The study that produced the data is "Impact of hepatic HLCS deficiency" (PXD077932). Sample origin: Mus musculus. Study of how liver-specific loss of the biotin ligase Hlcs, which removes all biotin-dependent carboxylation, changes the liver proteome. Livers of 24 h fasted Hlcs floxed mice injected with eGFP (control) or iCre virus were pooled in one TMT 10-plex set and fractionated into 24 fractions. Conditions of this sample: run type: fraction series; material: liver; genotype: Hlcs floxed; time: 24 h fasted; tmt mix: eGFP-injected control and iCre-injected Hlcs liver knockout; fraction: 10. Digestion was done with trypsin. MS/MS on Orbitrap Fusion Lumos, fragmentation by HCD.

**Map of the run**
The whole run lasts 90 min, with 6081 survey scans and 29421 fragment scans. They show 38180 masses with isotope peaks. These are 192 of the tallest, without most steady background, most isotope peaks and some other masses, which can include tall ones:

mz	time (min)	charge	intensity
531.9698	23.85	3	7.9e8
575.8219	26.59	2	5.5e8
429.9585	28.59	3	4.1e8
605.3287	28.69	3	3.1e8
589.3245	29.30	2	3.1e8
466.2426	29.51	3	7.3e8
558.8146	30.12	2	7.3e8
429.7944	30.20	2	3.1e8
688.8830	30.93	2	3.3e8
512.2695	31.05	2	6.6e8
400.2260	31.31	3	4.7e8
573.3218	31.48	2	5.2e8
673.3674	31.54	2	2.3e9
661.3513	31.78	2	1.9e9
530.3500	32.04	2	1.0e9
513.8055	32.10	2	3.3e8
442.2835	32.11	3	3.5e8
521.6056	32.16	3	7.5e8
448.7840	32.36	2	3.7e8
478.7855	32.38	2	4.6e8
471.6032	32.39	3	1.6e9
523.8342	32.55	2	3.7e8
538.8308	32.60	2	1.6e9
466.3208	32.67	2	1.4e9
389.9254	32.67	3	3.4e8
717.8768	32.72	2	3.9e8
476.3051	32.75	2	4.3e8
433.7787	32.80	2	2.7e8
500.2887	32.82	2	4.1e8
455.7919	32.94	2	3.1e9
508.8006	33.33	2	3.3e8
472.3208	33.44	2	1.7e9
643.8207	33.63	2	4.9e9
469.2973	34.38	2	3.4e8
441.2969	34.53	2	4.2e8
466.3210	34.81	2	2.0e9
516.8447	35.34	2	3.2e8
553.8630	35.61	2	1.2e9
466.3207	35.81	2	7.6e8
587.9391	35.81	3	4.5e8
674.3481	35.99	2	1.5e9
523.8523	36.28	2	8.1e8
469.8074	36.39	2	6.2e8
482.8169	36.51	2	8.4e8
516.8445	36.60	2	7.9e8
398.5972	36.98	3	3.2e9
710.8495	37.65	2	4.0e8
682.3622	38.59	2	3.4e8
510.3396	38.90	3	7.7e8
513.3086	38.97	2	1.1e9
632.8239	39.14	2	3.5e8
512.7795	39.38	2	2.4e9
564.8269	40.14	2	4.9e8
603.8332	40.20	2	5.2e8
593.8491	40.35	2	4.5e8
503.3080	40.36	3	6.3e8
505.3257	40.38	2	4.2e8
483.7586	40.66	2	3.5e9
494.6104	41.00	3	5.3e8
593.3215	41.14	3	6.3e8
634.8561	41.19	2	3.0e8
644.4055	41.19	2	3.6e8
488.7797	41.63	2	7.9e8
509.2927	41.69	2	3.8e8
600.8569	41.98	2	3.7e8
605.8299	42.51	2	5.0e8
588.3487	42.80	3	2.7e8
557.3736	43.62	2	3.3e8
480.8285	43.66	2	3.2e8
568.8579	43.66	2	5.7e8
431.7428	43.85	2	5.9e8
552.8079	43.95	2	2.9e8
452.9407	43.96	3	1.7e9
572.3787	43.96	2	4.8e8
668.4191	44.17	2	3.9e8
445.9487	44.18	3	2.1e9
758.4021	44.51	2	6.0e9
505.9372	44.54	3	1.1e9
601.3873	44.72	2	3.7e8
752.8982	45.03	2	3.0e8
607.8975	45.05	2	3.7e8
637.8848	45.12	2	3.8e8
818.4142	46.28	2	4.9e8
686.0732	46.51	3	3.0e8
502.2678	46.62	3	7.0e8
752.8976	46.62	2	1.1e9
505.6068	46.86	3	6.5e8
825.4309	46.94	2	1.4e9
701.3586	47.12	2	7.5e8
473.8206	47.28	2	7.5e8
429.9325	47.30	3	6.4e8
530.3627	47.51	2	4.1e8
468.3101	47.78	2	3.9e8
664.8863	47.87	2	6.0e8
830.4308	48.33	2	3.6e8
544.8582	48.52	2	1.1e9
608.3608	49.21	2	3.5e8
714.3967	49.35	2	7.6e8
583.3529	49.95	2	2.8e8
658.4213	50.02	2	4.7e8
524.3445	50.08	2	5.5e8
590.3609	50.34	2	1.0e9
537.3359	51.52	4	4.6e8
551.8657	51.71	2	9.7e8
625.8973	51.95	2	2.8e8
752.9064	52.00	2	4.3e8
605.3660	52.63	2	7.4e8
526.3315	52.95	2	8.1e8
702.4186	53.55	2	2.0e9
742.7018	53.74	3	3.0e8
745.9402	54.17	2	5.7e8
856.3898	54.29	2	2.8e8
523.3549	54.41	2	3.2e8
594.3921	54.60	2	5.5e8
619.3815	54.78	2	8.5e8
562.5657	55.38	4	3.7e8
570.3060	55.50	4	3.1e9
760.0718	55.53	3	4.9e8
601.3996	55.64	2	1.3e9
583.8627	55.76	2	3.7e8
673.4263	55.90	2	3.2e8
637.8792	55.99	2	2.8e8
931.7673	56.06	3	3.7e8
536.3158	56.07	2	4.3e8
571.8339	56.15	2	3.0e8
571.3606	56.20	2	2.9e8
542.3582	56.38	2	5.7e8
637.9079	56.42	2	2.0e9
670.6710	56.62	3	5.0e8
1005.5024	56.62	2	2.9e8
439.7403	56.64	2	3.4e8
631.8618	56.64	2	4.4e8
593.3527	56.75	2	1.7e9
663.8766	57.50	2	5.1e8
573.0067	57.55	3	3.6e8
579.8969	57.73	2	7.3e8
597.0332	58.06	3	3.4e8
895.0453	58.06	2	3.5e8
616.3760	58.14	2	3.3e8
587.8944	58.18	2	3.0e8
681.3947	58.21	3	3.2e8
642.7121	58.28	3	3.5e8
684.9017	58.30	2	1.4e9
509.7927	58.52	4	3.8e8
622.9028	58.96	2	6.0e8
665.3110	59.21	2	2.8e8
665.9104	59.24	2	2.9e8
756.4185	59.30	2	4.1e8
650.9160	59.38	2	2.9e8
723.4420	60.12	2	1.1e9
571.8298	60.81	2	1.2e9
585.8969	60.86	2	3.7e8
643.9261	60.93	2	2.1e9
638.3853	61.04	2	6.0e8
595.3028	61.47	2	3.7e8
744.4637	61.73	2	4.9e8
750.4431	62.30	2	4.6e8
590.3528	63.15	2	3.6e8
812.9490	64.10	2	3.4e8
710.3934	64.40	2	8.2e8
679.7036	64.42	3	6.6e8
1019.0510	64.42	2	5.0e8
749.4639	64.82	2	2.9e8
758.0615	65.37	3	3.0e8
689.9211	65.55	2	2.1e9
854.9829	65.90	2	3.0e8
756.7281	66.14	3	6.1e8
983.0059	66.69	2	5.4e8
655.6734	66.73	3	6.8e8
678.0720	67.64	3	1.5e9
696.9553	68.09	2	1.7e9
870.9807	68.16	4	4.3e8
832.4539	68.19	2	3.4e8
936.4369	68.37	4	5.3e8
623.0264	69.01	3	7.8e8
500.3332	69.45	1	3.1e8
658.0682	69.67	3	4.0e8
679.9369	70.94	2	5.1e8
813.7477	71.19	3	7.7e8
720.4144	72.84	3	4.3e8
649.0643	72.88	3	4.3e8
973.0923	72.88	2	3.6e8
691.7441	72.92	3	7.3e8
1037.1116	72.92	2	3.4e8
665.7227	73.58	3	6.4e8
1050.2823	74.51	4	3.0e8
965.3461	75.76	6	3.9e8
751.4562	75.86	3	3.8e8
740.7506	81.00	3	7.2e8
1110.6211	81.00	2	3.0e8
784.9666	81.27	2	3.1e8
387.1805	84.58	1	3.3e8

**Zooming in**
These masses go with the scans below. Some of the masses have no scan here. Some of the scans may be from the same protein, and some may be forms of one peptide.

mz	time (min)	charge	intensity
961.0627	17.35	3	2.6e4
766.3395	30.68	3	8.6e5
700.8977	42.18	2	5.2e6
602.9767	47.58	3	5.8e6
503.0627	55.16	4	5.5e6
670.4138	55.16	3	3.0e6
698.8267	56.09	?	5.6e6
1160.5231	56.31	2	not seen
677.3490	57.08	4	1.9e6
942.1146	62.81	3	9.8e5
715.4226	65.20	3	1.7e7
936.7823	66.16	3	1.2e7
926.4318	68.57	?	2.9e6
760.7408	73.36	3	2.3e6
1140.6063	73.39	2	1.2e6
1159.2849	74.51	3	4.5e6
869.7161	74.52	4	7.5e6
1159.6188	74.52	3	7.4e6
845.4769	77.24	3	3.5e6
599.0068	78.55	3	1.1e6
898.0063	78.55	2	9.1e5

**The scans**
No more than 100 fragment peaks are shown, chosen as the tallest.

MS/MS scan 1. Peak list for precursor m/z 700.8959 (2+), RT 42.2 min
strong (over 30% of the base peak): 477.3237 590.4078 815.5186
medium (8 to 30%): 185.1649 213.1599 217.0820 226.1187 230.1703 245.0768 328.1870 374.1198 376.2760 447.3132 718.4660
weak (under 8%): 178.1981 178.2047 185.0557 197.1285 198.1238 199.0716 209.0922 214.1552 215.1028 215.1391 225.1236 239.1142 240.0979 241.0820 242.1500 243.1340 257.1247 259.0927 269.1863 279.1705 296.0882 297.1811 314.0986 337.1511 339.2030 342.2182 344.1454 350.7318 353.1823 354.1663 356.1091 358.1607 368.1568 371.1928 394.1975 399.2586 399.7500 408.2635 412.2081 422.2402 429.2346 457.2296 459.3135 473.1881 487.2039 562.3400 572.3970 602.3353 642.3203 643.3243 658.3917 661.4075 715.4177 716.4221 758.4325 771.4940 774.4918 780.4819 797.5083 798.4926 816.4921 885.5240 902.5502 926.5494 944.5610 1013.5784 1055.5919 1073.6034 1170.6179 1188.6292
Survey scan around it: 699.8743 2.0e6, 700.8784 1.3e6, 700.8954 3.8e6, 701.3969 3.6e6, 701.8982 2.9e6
Peptide: LVDEEPQLTK(tmt) (0.99)
Source protein: ATP-binding cassette sub-family F member 2 (Abcf2, Q99LE6)
Interpreted peaks:
- 185.16: a2
- 197.13: int LT-H2O
- 198.12: int PQ-CO
- 213.16: b2
- 214.16: int QL-CO
- 215.10: int VD
- 215.14: int LT
- 217.08: int DE-CO
- 226.12: int PQ
- 230.17: tag ion
- 241.08: int EE-H2O
- 242.15: int QL
- 245.08: int DE
- 259.09: int EE
- 328.19: b3
- 339.20: int PQL
- 344.15: int VDE
- 356.11: int DEE-H2O
- 374.12: int DEE
- 376.28: y1
- 399.26: y5-H2O^2
- 399.75: y5-NH3^2
- 408.26: y5^2
- 429.23: a4
- 457.23: b4
- 459.31: y2-H2O
- 473.19: int VDEE
- 477.32: y2
- 572.40: y3-H2O
- 590.41: y3
- 718.47: y4
- 797.51: y5-H2O
- 798.49: y5-NH3
- 815.52: y5
- 926.55: y6-H2O
- 944.56: y6
- 1055.59: y7-H2O
- 1073.60: y7
- 1170.62: y8-H2O
- 1188.63: y8

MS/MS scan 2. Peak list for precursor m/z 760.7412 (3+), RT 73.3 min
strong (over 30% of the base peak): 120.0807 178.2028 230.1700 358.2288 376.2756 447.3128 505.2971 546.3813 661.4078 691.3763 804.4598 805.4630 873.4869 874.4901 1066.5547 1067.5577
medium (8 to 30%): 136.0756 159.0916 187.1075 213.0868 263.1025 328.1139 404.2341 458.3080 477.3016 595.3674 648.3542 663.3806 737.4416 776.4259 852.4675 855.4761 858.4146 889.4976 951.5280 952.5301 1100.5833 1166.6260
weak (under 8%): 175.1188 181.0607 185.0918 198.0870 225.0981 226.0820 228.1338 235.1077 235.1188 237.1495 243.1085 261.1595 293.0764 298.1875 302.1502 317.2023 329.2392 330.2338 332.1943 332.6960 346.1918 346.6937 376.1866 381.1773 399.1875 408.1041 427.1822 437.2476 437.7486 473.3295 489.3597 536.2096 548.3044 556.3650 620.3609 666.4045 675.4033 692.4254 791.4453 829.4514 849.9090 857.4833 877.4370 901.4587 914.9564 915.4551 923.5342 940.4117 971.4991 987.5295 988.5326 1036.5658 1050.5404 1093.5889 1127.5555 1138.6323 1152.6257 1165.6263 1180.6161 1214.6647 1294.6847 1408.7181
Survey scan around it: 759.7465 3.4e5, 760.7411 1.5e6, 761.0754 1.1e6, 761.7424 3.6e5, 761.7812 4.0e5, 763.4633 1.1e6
Peptide: (tmt)-QFWIFDVQNPDDVAK(tmt) (0.99)
Source protein: Platelet glycoprotein 4 (Cd36, Q08857)
Interpreted peaks:
- 120.08: F immonium
- 159.09: W immonium
- 185.09: int PD-CO
- 213.09: int PD
- 228.13: int VQ
- 230.17: tag ion
- 235.11: int FD-CO
- 243.11: int QN
- 261.16: int IF
- 263.10: int FD
- 328.11: int PDD
- 330.23: a1
- 358.23: b1
- 376.19: int IFD
- 376.28: y1
- 427.18: int PDDV
- 437.25: y6^2
- 447.31: y2
- 477.30: a2
- 505.30: b2
- 546.38: y3
- 661.41: y4
- 663.38: a3
- 691.38: b3
- 804.46: b4
- 855.48: y6-H2O
- 873.49: y6
- 923.53: a5
- 951.53: b5
- 987.53: y7
- 988.53: y7 iso1
- 1066.55: b6
- 1165.63: b7
- 1214.66: y9
Probable co-eluting peptide: (tmt)-SSPFQLFGSPHGEDLLFTDAAHGLLR/4 at m/z 761.15, with y1 175.12, b2 404.23, y4 458.31, y5 595.37, b4 648.35, y6 666.40, y7 737.44, y8 852.47, b6 889.50, b7 1036.57, b8 1093.59, y10 1100.58, b9 1180.62

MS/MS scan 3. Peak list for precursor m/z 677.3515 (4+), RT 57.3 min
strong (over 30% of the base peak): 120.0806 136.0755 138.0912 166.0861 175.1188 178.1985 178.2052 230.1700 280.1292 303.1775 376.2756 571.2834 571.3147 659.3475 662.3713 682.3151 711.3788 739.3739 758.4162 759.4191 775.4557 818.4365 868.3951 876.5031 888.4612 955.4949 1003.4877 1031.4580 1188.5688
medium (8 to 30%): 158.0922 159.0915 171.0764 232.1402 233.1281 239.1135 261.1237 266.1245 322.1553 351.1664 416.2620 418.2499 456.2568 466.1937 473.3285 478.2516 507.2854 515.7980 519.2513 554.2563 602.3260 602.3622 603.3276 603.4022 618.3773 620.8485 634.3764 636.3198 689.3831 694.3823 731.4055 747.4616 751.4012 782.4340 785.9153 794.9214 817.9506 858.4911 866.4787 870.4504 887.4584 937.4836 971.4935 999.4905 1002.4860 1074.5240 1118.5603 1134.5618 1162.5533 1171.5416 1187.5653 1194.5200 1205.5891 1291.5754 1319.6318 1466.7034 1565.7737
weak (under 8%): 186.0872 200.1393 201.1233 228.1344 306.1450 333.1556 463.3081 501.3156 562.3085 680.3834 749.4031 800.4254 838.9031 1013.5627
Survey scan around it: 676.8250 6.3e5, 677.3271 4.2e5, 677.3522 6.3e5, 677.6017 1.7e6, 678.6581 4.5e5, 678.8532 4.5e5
Peptide: (tmt)-TSPFLTHQVFNSYHSETNLVR (0.99)
Source protein: Glycine dehydrogenase (decarboxylating), mitochondrial (Gldc, Q91W43)
Interpreted peaks:
- 120.08: F immonium
- 136.08: Y immonium
- 158.09: y1-NH3
- 175.12: y1
- 230.17: tag ion
- 418.25: b2
- 478.25: y8^2
- 501.32: y4
- 507.29: b7^2
- 562.31: b8-H2O^2
- 571.31: b8^2
- 602.36: y5
- 620.85: b9^2
- 634.38: a4
- 662.37: b4
- 694.38: b10^2
- 731.41: y6
- 747.46: a5
- 751.40: b11^2
- 775.46: b5
- 785.92: b12-H2O^2
- 794.92: b12^2
- 800.43: y7-H2O
- 818.44: y7
- 838.90: y14-NH3^2
- 858.49: b6-H2O
- 876.50: b6
- 937.48: y8-H2O
- 955.49: y8
- 1013.56: b7
- 1118.56: y9
- 1205.59: y10
- 1319.63: y11
- 1466.70: y12
- 1565.77: y13

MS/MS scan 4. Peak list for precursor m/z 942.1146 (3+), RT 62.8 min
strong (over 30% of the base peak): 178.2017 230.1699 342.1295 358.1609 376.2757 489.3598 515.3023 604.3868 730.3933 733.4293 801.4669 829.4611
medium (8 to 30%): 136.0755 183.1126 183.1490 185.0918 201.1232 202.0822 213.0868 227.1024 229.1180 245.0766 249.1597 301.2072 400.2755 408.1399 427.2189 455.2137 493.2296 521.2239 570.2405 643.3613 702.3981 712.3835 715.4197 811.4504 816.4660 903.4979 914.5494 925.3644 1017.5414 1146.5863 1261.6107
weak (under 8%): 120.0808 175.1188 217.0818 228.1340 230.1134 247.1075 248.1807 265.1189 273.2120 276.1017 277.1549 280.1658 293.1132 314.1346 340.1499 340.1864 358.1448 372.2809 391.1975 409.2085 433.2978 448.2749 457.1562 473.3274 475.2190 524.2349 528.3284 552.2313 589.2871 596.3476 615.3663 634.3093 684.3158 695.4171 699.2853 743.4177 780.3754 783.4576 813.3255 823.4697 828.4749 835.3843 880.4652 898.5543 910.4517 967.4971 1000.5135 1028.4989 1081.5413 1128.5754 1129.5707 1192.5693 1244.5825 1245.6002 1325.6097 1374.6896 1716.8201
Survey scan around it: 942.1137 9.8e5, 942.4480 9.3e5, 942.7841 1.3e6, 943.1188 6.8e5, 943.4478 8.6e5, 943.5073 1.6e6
Peptide: LDEYLNSPLPDEIDENSM(ox)EDIK(tmt) (0.99)
Source protein: Chloride intracellular channel protein 4 (Clic4, Q9QYB1)
Interpreted peaks:
- 136.08: Y immonium
- 201.12: a2
- 229.12: b2
- 230.17: tag ion
- 340.15: b3-H2O
- 342.13: int PDE
- 358.16: b3
- 376.28: y1
- 391.20: int YLN
- 408.14: int DEY
- 455.21: int LPDE
- 489.36: y2
- 493.23: a4
- 521.22: b4
- 570.24: int PDEID
- 604.39: y3
- 634.31: b5
- 699.29: int PDEIDE
- 715.42: y4-H2O
- 733.43: y4
- 816.47: y5-CH4SO
- 835.38: b7
- 880.47: y5
- 903.50: y6-CH4SO
- 967.50: y6
- 1017.54: y7-CH4SO
- 1028.50: b9-NH3
- 1081.54: y7
- 1146.59: y8-CH4SO
- 1192.57: y8-H2O
- 1261.61: y9-CH4SO
- 1325.61: y9
- 1374.69: y10-CH4SO

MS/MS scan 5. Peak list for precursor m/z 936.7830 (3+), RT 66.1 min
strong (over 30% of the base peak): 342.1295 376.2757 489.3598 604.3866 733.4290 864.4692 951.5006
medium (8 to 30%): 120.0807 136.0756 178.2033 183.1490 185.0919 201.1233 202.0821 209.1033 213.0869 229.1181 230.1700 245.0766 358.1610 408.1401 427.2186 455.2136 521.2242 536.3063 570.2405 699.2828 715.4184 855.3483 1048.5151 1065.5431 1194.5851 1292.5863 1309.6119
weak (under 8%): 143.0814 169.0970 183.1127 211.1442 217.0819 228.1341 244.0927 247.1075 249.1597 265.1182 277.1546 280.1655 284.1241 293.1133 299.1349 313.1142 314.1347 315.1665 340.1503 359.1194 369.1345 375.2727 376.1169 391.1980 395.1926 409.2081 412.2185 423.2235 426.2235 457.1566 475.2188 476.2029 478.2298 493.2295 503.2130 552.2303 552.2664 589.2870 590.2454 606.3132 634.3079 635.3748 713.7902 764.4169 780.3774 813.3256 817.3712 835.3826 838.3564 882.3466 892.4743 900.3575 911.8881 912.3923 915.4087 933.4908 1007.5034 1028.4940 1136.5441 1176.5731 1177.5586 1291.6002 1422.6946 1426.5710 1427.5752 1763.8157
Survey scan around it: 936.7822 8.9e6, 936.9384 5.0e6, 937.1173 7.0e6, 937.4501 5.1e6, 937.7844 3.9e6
Compared with scan 4, the neutral mass is about 15.99 Da lighter. Recurring here: that scan's b3, b4, b5, b7, y1, y2, y3 and y4. Shifted by that mass: scan 4's y5 to 864.47, y6 to 951.50, y7 to 1065.54, y9 to 1309.61.
Peptide: LDEYLNSPLPDEIDENSMEDIK(tmt) (0.99)
Source protein: Chloride intracellular channel protein 4 (Clic4, Q9QYB1)
Interpreted peaks:
- 136.08: Y immonium
- 183.15: int PL-CO
- 185.09: int SP
- 201.12: a2
- 202.08: int NS
- 211.14: int PL
- 213.09: int PD
- 217.08: int DE-CO
- 228.13: int LN
- 229.12: b2
- 230.17: tag ion
- 244.09: int EN
- 245.08: int DE
- 249.16: int YL-CO
- 265.12: int EY-CO
- 277.15: int YL
- 293.11: int EY
- 299.13: int NSP
- 315.17: int LNS
- 340.15: b3-H2O
- 342.13: int PDE
- 358.16: b3
- 359.12: int DEN
- 376.12: int MED
- 376.28: y1
- 391.20: int YLN
- 408.14: int DEY
- 412.22: int LNSP
- 423.22: int PLPD
- 455.21: int LPDE
- 478.23: int YLNS
- 489.36: y2
- 493.23: a4
- 503.21: b4-H2O
- 521.22: b4
- 552.27: int PLPDE
- 570.24: int PDEID
- 589.29: y8-NH3^2
- 604.39: y3
- 606.31: a5
- 634.31: b5
- 699.28: int PDEIDE
- 715.42: y4-H2O
- 733.43: y4
- 817.37: b7-H2O
- 835.38: b7
- 864.47: y5
- 915.41: b8-NH3
- 933.49: y6-H2O
- 951.50: y6
- 1028.49: b9-NH3
- 1048.52: y7-NH3
- 1065.54: y7
- 1176.57: y8-H2O
- 1177.56: y8-NH3
- 1194.59: y8
- 1291.60: y9-H2O
- 1292.59: y9-NH3
- 1309.61: y9
- 1422.69: y10
- 1763.82: y13

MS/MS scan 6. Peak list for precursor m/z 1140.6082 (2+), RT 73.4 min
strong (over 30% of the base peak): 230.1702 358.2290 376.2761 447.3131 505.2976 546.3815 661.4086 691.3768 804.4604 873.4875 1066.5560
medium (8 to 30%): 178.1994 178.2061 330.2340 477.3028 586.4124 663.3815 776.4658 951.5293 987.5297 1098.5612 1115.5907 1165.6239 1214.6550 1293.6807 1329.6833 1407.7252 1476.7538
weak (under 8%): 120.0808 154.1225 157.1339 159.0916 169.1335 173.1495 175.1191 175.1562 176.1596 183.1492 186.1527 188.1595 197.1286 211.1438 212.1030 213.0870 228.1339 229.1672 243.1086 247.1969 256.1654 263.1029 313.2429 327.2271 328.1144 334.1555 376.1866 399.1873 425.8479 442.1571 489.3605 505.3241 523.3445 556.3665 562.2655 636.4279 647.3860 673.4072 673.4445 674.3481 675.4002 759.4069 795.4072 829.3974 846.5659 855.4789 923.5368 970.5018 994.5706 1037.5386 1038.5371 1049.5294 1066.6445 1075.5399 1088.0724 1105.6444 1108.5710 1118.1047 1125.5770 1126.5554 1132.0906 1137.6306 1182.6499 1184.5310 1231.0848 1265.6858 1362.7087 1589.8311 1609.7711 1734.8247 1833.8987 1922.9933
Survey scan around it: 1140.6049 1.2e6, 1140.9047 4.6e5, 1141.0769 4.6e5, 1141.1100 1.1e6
Same neutral mass as scan 2, in a different charge state and at about the same time. The peaks in common include scan 2's b7, y1, y2, y3, y4, y6, y7 and y9.
Peptide: (tmt)-QFWIFDVQNPDDVAK(tmt) (0.99)
Source protein: Platelet glycoprotein 4 (Cd36, Q08857)
Interpreted peaks:
- 120.08: F immonium
- 159.09: W immonium
- 212.10: int NP
- 213.09: int PD
- 228.13: int VQ
- 230.17: tag ion
- 243.11: int QN
- 263.10: int FD
- 328.11: int PDD
- 330.23: a1
- 334.16: int FW
- 358.23: b1
- 376.19: int IFD
- 376.28: y1
- 442.16: int NPDD
- 447.31: y2
- 477.30: a2
- 505.30: b2
- 546.38: y3
- 562.27: int WIFD
- 661.41: y4
- 663.38: a3
- 674.35: b3-NH3
- 691.38: b3
- 759.41: y5-NH3
- 776.47: a4
- 804.46: b4
- 855.48: y6-H2O
- 873.49: y6
- 923.54: a5
- 951.53: b5
- 970.50: y7-NH3
- 987.53: y7
- 1049.53: b6-NH3
- 1066.56: b6
- 1098.56: y8-NH3
- 1115.59: y8
- 1132.09: prec-NH3^2
- 1137.63: a7
- 1165.62: b7
- 1214.66: y9
- 1265.69: a8
- 1293.68: b8
- 1329.68: y10
- 1407.73: b9
- 1476.75: y11
- 1589.83: y12
- 1734.82: b12
- 1833.90: b13
- 1922.99: y14

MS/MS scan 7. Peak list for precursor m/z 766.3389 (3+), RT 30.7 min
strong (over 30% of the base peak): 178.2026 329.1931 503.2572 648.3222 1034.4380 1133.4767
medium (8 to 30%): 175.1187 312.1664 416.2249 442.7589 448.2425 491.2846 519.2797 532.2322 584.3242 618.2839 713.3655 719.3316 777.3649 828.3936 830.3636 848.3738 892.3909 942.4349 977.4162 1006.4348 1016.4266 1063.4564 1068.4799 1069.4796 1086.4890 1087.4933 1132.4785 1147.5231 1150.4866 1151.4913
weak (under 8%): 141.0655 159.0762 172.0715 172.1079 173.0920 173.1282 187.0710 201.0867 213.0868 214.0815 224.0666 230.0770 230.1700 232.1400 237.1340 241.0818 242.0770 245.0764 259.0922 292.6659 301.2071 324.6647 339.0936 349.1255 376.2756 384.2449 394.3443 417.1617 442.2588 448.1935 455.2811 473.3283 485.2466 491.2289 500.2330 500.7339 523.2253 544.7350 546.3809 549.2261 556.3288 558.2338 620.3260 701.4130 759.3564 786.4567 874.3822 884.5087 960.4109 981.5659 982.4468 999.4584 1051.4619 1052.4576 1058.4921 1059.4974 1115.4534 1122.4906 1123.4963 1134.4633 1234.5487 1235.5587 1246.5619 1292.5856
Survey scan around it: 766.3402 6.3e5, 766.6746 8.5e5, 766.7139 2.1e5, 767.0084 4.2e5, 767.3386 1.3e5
Peptide: (tmt)-AM(ox)AEEDNGSIGEETDSSPGR (0.99)
Source protein: Stromal interaction molecule 1 (Stim1, P70302)
Interpreted peaks:
- 159.08: int GE-CO
- 172.07: int NG
- 173.09: int AE-CO
- 175.12: y1
- 187.07: int GE
- 201.09: int AE
- 230.08: int DN
- 230.17: tag ion
- 232.14: y2
- 241.08: int EE-H2O
- 245.08: int ED
- 259.09: int EE
- 301.21: b1
- 312.17: y3-NH3
- 329.19: y3
- 384.24: b2-CH4SO
- 416.22: y4
- 417.16: int GEET
- 448.24: b2
- 455.28: b3-CH4SO
- 485.25: y5-H2O
- 491.28: a3
- 503.26: y5
- 519.28: b3
- 584.32: b4-CH4SO
- 618.28: y6
- 620.33: a4
- 648.32: b4
- 713.37: b5-CH4SO
- 719.33: y7
- 759.36: b5-H2O
- 777.36: b5
- 828.39: b6-CH4SO
- 830.36: y8-H2O
- 848.37: y8
- 874.38: b6-H2O
- 892.39: b6
- 942.43: b7-CH4SO
- 977.42: y9
- 999.46: b8-CH4SO
- 1006.43: b7
- 1016.43: y10-H2O
- 1034.44: y10
- 1063.46: b8
- 1086.49: b9-CH4SO
- 1087.49: b9-CH4SO iso1
- 1122.49: a9
- 1132.48: b9-H2O
- 1133.48: b9-H2O iso1
- 1147.52: y11
- 1150.49: b9
- 1151.49: b9 iso1
- 1234.55: y12
- 1235.56: y12 iso1

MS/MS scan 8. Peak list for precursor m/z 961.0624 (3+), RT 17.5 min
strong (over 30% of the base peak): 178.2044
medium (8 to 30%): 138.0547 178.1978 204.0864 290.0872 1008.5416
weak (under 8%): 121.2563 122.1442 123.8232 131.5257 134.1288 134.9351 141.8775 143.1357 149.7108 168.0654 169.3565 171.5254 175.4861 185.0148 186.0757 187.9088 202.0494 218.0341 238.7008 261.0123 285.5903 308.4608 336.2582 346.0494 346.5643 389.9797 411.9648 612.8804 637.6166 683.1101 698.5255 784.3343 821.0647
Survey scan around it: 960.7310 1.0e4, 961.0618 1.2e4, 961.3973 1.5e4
Peptide: unknown

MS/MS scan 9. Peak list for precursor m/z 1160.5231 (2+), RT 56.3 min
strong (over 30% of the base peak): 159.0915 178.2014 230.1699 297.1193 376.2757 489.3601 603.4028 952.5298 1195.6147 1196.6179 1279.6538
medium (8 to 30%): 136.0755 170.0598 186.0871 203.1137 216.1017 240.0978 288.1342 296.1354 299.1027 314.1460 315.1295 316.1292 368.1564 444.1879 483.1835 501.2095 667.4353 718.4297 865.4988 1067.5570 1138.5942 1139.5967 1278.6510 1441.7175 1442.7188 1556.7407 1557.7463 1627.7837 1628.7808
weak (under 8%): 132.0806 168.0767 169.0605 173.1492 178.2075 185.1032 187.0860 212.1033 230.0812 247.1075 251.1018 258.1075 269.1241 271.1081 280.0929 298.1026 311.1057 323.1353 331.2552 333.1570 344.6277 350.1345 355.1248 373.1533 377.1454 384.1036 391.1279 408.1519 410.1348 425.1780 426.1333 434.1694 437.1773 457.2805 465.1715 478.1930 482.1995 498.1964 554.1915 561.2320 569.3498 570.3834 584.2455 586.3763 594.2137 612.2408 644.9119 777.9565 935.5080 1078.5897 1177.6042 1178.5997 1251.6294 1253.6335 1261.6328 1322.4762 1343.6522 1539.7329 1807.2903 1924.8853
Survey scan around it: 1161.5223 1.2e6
Peptide: WEQGQADYM(ox)GADSFDNIK(tmt) (0.99)
Source protein: Glycogenin-1 (Gyg1, Q9R062)
Interpreted peaks:
- 136.08: Y immonium
- 159.09: W immonium
- 230.17: tag ion
- 288.13: a2
- 297.12: int EQG-H2O
- 314.15: int QGQ
- 315.13: int EQG
- 316.13: b2
- 350.13: int ADY
- 376.28: y1
- 377.15: int FDN
- 391.13: int M(ox)GAD
- 426.13: int DYM(ox)
- 444.19: b3
- 478.19: int QADY
- 489.36: y2
- 501.21: b4
- 586.38: y3-NH3
- 603.40: y3
- 612.24: b5-NH3
- 718.43: y4
- 865.50: y5
- 935.51: y6-NH3
- 952.53: y6
- 1067.56: y7
- 1138.59: y8
- 1177.60: y9-H2O
- 1178.60: y9-NH3
- 1195.61: y9
- 1196.62: y9 iso1
- 1278.65: y10-CH4SO
- 1279.65: y10-CH4SO iso1
- 1441.72: y11-CH4SO
- 1556.74: y12-CH4SO
- 1557.75: y12-CH4SO iso1
- 1627.78: y13-CH4SO
- 1628.78: y13-CH4SO iso1

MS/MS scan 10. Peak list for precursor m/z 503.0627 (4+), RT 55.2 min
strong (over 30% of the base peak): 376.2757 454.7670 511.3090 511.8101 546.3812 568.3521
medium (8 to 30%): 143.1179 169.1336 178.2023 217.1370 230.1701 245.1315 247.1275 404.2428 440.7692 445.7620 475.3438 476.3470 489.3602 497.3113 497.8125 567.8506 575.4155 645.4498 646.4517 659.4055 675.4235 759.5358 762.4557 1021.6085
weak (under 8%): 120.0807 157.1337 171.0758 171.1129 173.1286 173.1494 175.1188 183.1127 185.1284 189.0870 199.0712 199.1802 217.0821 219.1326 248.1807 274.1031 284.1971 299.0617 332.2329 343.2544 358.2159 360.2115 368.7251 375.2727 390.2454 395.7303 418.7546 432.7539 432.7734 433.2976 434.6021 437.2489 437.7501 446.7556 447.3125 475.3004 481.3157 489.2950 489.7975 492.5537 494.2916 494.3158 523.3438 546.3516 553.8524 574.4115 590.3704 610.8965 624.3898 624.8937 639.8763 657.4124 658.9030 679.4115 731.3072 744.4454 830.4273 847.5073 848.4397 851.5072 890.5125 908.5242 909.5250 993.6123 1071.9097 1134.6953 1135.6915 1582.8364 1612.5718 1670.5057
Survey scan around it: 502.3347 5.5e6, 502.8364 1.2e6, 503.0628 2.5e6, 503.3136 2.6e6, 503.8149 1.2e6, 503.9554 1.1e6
Peptide: (tmt)-RVHNATLILSEGLK(tmt) (0.99)
Source protein: Glycine dehydrogenase (decarboxylating), mitochondrial (Gldc, Q91W43)
Interpreted peaks:
- 143.12: int GL-CO
- 171.11: int GL
- 189.09: int SE-CO
- 199.07: int SE-H2O
- 217.08: int SE
- 230.17: tag ion
- 274.10: int SEG
- 360.21: b4-NH3^2
- 368.73: b4^2
- 376.28: y1
- 395.73: b5-NH3^2
- 404.24: b5^2
- 445.76: b6-H2O^2
- 454.77: b6^2
- 489.36: y2
- 511.31: b7^2
- 511.81: b7^2 iso1
- 546.38: y3
- 567.85: b8^2
- 568.35: b8^2 iso1
- 624.39: b9^2
- 657.41: y4-H2O
- 658.90: b10-H2O^2
- 659.41: b10-H2O^2 iso1
- 675.42: y4
- 744.45: y5-H2O
- 762.46: y5
- 890.51: b6-H2O
- 908.52: b6
- 909.53: b6 iso1
- 993.61: a7
- 1021.61: b7
- 1134.70: b8
- 1135.69: b8 iso1

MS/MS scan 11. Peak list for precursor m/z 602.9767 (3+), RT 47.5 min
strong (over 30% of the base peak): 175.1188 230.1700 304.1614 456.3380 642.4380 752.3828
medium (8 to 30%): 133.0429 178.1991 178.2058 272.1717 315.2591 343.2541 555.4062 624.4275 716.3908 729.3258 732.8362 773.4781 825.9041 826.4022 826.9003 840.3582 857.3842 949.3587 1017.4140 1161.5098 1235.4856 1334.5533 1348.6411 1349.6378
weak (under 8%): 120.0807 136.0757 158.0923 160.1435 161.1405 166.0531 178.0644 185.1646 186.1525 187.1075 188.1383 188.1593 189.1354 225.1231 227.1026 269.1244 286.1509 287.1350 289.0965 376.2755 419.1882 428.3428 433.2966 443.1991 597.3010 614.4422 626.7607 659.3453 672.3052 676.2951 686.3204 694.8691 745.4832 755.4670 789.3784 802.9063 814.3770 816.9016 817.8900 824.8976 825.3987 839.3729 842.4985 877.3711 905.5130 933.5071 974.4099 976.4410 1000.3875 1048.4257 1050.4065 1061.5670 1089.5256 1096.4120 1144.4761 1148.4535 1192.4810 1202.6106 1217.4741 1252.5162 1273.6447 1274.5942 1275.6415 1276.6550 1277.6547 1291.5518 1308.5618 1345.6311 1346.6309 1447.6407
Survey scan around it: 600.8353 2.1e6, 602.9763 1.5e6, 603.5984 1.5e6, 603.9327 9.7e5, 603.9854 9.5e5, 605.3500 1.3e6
Peptide: (tmt)-LLVSMC(cam)QGNRDER (0.99)
Source protein: Annexin A7 (Anxa7, Q07076)
Interpreted peaks:
- 133.04: C(cam) immonium
- 158.09: y1-NH3
- 175.12: y1
- 187.11: int VS
- 230.17: tag ion
- 286.15: y2-H2O
- 287.14: y2-NH3
- 289.10: int C(cam)Q
- 304.16: y2
- 315.26: a1
- 343.25: b1
- 419.19: y3
- 428.34: a2
- 443.20: int GNRD
- 456.34: b2
- 555.41: b3
- 597.30: prec-NH3^3
- 614.44: a4
- 624.43: b4-H2O
- 626.76: y10^2
- 642.44: b4
- 672.31: y5-NH3
- 676.30: y11^2
- 694.87: b10^2
- 729.33: y6-NH3
- 732.84: y12^2
- 745.48: a5
- 752.38: b11^2
- 755.47: b5-H2O
- 773.48: b5
- 816.90: b12^2
- 857.38: y7-NH3
- 905.51: a6
- 933.51: b6
- 1017.41: y8-NH3
- 1061.57: b7
- 1148.45: y9-NH3
- 1235.49: y10-NH3
- 1252.52: y10
- 1334.55: y11-NH3
- 1447.64: y12-NH3

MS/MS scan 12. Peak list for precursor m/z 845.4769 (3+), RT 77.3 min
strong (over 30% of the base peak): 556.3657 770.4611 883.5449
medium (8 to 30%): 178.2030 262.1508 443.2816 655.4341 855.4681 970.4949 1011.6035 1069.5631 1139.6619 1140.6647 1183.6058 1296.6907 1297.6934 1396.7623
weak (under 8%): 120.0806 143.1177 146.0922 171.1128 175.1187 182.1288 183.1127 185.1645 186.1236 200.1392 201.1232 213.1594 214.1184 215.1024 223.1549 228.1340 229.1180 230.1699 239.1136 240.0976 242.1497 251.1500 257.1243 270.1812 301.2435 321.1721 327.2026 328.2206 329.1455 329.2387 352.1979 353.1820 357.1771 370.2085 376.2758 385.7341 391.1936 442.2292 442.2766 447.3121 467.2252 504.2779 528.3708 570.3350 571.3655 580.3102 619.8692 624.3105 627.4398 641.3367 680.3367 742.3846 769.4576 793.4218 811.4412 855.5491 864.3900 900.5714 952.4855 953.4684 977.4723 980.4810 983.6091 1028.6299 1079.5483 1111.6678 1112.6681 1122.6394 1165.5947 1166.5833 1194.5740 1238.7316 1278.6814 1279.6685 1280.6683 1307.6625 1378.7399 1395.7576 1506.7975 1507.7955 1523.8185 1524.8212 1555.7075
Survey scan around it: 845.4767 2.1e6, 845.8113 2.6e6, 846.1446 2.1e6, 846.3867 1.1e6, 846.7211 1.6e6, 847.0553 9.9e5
Peptide: (tmt)-VNIVDLQQVINVDLTHIESR (0.99)
Source protein: E3 UFM1-protein ligase 1 (Ufl1, Q8CCJ3)
Interpreted peaks:
- 175.12: y1
- 185.16: int IV-CO
- 186.12: int NV-CO
- 200.14: int NI-CO
- 201.12: int DL-CO
- 213.16: int IV
- 214.12: int NV
- 215.10: int VD
- 223.15: int HI-CO
- 228.13: int NI
- 229.12: int DL
- 230.17: tag ion
- 239.11: int TH
- 242.15: int LQ
- 251.15: int HI
- 257.12: int QQ
- 262.15: y2
- 301.24: a1
- 321.17: y5^2
- 327.20: int NIV
- 329.15: int NVD
- 329.24: b1
- 352.20: int LTH
- 357.18: int DLQ
- 370.21: int LQQ
- 391.19: y3
- 442.23: int NIVD
- 443.28: b2
- 467.23: int DLTH
- 504.28: y4
- 528.37: a3
- 556.37: b3
- 624.31: y5-NH3
- 627.44: a4
- 641.34: y5
- 655.43: b4
- 742.38: y6
- 770.46: b5
- 855.47: y7
- 855.55: a6
- 883.54: b6
- 952.49: y8-H2O
- 953.47: y8-NH3
- 970.49: y8
- 983.61: a7
- 1011.60: b7
- 1069.56: y9
- 1111.67: a8
- 1112.67: a8 iso1
- 1122.64: b8-NH3
- 1139.66: b8
- 1140.66: b8 iso1
- 1165.59: y10-H2O
- 1166.58: y10-NH3
- 1183.61: y10
- 1238.73: b9
- 1278.68: y11-H2O
- 1279.67: y11-NH3
- 1280.67: y11-NH3 iso1
- 1296.69: y11
- 1297.69: y11 iso1
- 1378.74: y12-NH3
- 1395.76: y12
- 1396.76: y12 iso1
- 1506.80: y13-NH3
- 1507.80: y13-NH3 iso1
- 1523.82: y13
- 1524.82: y13 iso1

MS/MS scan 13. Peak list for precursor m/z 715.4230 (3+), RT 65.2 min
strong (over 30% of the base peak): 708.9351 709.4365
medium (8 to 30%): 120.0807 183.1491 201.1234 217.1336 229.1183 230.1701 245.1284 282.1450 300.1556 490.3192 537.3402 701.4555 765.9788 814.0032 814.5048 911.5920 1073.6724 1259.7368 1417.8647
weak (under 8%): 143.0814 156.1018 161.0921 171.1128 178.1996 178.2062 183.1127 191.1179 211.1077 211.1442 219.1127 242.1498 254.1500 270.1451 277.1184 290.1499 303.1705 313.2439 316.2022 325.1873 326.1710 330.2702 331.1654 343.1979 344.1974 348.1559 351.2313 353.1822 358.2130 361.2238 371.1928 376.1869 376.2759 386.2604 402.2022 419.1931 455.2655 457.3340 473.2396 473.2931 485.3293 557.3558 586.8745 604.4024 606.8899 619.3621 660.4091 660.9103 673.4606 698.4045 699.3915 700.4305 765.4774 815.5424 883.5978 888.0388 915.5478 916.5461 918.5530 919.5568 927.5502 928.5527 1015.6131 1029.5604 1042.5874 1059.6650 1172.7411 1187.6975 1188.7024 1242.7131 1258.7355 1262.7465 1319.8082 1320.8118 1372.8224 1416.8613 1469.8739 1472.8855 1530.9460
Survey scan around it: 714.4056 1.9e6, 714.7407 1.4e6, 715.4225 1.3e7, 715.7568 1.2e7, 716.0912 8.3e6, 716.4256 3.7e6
Peptide: EVAAFPLPFVK(tmt)PENK(tmt) (0.99)
Source protein: Glycine dehydrogenase (decarboxylating), mitochondrial (Gldc, Q91W43)
Interpreted peaks:
- 120.08: F immonium
- 201.12: a2
- 211.11: b2-H2O
- 229.12: b2
- 230.17: tag ion
- 242.15: int VAA
- 282.15: b3-H2O
- 290.15: int AAF
- 300.16: b3
- 343.20: a4
- 344.20: int PFV
- 353.18: b4-H2O
- 358.21: int FPL
- 371.19: b4
- 376.28: y1
- 455.27: int FPLP
- 473.29: y2-NH3
- 490.32: y2
- 537.34: y5^2
- 586.87: y6^2
- 604.40: int FVK(tmt)
- 619.36: y3
- 660.41: y7^2
- 660.91: y7^2 iso1
- 698.40: y4-H2O
- 699.39: y4-NH3
- 701.46: int PFVK(tmt)
- 708.94: y8^2
- 709.44: y8^2 iso1
- 765.48: y9^2
- 814.00: y10^2
- 911.59: int PLPFVK(tmt)
- 927.55: int PFVK(tmt)PE
- 928.55: int PFVK(tmt)PE iso1
- 1073.67: y5
- 1172.74: y6
- 1319.81: y7
- 1320.81: y7 iso1
- 1416.86: y8
- 1417.86: y8 iso1

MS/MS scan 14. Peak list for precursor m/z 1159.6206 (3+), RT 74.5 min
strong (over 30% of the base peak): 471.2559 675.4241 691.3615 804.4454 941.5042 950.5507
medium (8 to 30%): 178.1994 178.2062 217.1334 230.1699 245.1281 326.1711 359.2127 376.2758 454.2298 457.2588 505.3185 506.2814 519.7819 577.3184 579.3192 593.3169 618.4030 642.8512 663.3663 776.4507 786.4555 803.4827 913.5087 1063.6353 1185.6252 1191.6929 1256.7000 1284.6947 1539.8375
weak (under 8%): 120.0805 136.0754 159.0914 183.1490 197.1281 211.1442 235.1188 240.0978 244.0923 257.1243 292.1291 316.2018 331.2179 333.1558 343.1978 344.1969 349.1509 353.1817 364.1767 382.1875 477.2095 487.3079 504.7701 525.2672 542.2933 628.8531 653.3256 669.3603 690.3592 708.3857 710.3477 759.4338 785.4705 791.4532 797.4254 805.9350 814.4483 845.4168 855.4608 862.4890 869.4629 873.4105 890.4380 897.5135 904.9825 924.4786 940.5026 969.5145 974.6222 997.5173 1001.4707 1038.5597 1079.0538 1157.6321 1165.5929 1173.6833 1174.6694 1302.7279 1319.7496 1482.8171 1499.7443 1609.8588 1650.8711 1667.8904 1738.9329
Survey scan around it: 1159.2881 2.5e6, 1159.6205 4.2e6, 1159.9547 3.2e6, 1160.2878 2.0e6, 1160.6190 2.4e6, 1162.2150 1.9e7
Peptide: (tmt)-EFANIHPFVPLDQAQGYQQLFQGLEK(tmt) picked at isotope +1 (0.99)
Source protein: Glycine dehydrogenase (decarboxylating), mitochondrial (Gldc, Q91W43)
Interpreted peaks:
- 120.08: F immonium
- 136.08: Y immonium
- 183.15: int PL-CO
- 197.13: int VP
- 211.14: int PL
- 217.13: int PF-CO
- 230.17: tag ion
- 235.12: int HP
- 244.09: int DQ
- 245.13: int PF
- 257.12: int QQ
- 292.13: int YQ
- 326.17: int PLD
- 331.22: a1
- 333.16: int FAN
- 344.20: int PFV
- 349.15: int QGY
- 359.21: b1
- 376.28: y1
- 382.19: int HPF
- 454.23: int PLDQ
- 471.26: b6^2
- 477.21: int QGYQ
- 487.31: y2-H2O
- 505.32: y2
- 506.28: b2
- 519.78: b7^2
- 525.27: int PLDQA
- 577.32: b3
- 593.32: b8^2
- 618.40: y3
- 642.85: b9^2
- 653.33: int PLDQAQ
- 663.37: a4
- 669.36: int PFVPLD
- 675.42: y4
- 691.36: b4
- 776.45: a5
- 785.47: y5-H2O
- 786.46: y5-NH3
- 803.48: y5
- 804.45: b5
- 869.46: b13^2
- 904.98: b14^2
- 913.51: a6
- 924.48: b6-NH3
- 941.50: b6
- 950.55: y6
- 997.52: b16^2
- 1038.56: b7
- 1063.64: y7
- 1079.05: b17^2
- 1157.63: a8
- 1173.68: y8-H2O
- 1174.67: y8-NH3
- 1185.63: b8
- 1191.69: y8
- 1256.70: a9
- 1284.69: b9
- 1302.73: y9-NH3
- 1319.75: y9
- 1482.82: y10
- 1539.84: y11
- 1609.86: b12
- 1650.87: y12-NH3
- 1667.89: y12
- 1738.93: y13

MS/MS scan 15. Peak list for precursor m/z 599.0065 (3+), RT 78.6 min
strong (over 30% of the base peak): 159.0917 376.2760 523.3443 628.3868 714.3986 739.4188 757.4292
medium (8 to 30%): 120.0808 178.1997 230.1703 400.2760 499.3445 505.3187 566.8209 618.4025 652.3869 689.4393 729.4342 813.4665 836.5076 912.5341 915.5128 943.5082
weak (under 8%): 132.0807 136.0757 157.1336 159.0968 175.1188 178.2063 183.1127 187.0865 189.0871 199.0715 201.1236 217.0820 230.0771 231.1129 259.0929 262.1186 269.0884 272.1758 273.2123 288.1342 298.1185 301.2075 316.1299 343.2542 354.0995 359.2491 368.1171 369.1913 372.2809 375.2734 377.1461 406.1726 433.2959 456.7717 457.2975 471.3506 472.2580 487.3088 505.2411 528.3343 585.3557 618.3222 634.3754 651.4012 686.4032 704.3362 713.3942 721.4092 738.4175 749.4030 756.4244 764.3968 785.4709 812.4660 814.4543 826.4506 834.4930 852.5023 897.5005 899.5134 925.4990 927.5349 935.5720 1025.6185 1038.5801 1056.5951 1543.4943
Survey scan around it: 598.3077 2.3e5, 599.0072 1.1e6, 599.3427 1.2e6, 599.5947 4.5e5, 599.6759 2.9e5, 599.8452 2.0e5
Peptide: (tmt)-AVVEEWLSEFK(tmt) (0.99)
Source protein: Hyccin 2 (Hycc2, Q8C729)
Interpreted peaks:
- 120.08: F immonium
- 159.09: W immonium
- 183.11: int LS-H2O
- 189.09: int SE-CO
- 199.07: int SE-H2O
- 201.12: int LS
- 217.08: int SE
- 230.17: tag ion
- 259.09: int EE
- 273.21: a1
- 288.13: int EW-CO
- 298.12: int EW-H2O
- 301.21: b1
- 316.13: int EW
- 359.25: y1-NH3
- 372.28: a2
- 376.28: y1
- 400.28: b2
- 471.35: a3
- 499.34: b3
- 523.34: y2
- 628.39: b4
- 634.38: y3-H2O
- 652.39: y3
- 721.41: y4-H2O
- 729.43: a5
- 739.42: y4
- 757.43: b5
- 834.49: y5-H2O
- 852.50: y5
- 915.51: a6
- 925.50: b6-H2O
- 943.51: b6
- 1038.58: y6
- 1056.60: b7

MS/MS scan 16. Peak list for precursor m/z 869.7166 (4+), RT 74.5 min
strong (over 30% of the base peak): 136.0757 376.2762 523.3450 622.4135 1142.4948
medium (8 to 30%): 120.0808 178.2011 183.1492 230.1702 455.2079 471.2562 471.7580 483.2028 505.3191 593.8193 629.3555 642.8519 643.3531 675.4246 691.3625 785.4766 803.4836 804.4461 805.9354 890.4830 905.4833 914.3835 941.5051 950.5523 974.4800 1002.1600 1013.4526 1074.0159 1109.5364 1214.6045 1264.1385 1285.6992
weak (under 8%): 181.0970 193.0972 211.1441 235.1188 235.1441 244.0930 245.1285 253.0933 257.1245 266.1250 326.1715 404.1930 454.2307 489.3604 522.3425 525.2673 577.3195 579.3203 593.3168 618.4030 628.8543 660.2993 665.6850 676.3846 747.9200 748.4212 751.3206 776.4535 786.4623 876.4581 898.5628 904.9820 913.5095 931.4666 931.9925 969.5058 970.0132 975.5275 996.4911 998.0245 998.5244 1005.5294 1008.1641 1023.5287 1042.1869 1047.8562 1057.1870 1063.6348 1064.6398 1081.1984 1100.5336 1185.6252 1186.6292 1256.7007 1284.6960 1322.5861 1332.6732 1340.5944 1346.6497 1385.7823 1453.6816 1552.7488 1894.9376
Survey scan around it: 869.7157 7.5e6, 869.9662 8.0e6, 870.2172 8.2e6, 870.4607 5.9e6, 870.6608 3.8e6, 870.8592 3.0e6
Peptide: (tmt)-EFANIHPFVPLDQAQGYQQLFQGLEK(tmt) (0.99)
Source protein: Glycine dehydrogenase (decarboxylating), mitochondrial (Gldc, Q91W43)
Interpreted peaks:
- 120.08: F immonium
- 136.08: Y immonium
- 230.17: tag ion
- 257.12: int AQG
- 326.17: int PLD
- 376.28: y1
- 454.23: int PLDQ
- 471.26: b6^2
- 471.76: b6^2 iso1
- 505.32: y2
- 525.27: int PLDQA
- 577.32: b3
- 593.32: b8^2
- 593.82: b8^2 iso1
- 618.40: y3
- 642.85: b9^2
- 643.35: b9^2 iso1
- 675.42: y4
- 691.36: b4
- 747.92: b11^2
- 748.42: b11^2 iso1
- 776.45: a5
- 785.48: y5-H2O
- 786.46: y5-NH3
- 803.48: y5
- 804.45: b5
- 904.98: b14^2
- 913.51: a6
- 941.51: b6
- 950.55: y6
- 1063.63: y7
- 1185.63: b8
- 1256.70: a9
- 1284.70: b9

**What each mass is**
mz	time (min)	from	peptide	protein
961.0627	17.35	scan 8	no label	-
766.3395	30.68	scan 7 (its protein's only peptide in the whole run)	(tmt)-AM(ox)AEEDNGSIGEETDSSPGR	Stim1 (rests on one peptide)
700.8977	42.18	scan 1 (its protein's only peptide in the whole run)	LVDEEPQLTK(tmt)	Abcf2 (rests on one peptide)
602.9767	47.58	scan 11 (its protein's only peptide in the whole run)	(tmt)-LLVSMC(cam)QGNRDER	Anxa7 (rests on one peptide)
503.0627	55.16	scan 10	(tmt)-RVHNATLILSEGLK(tmt)	Gldc
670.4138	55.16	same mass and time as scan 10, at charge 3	(tmt)-RVHNATLILSEGLK(tmt)	Gldc
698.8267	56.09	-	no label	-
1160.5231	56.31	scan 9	WEQGQADYM(ox)GADSFDNIK(tmt)	Gyg1
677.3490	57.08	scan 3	(tmt)-TSPFLTHQVFNSYHSETNLVR	Gldc
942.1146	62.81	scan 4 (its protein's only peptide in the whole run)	LDEYLNSPLPDEIDENSM(ox)EDIK(tmt)	Clic4 (rests on one peptide)
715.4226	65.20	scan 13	EVAAFPLPFVK(tmt)PENK(tmt)	Gldc
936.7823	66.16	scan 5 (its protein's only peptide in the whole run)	LDEYLNSPLPDEIDENSMEDIK(tmt)	Clic4 (rests on one peptide)
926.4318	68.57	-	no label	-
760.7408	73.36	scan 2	(tmt)-QFWIFDVQNPDDVAK(tmt)	Cd36
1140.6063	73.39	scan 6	(tmt)-QFWIFDVQNPDDVAK(tmt)	Cd36
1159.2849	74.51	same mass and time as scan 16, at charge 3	(tmt)-EFANIHPFVPLDQAQGYQQLFQGLEK(tmt)	Gldc
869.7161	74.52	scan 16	(tmt)-EFANIHPFVPLDQAQGYQQLFQGLEK(tmt)	Gldc
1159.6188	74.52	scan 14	(tmt)-EFANIHPFVPLDQAQGYQQLFQGLEK(tmt) picked at isotope +1	Gldc
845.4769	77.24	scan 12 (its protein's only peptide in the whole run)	(tmt)-VNIVDLQQVINVDLTHIESR	Ufl1 (rests on one peptide)
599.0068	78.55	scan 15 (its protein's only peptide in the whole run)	(tmt)-AVVEEWLSEFK(tmt)	Hycc2 (rests on one peptide)
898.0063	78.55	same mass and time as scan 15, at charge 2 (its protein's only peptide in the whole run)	(tmt)-AVVEEWLSEFK(tmt)	Hycc2 (rests on one peptide)

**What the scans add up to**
- Scans 3, 10, 13, 14 and 16: 4 peptides of Glycine dehydrogenase (decarboxylating), mitochondrial (Gldc, Q91W43). These scans cover residues 415-428, 521-541, 580-605 and 972-986 of its 1025 residues.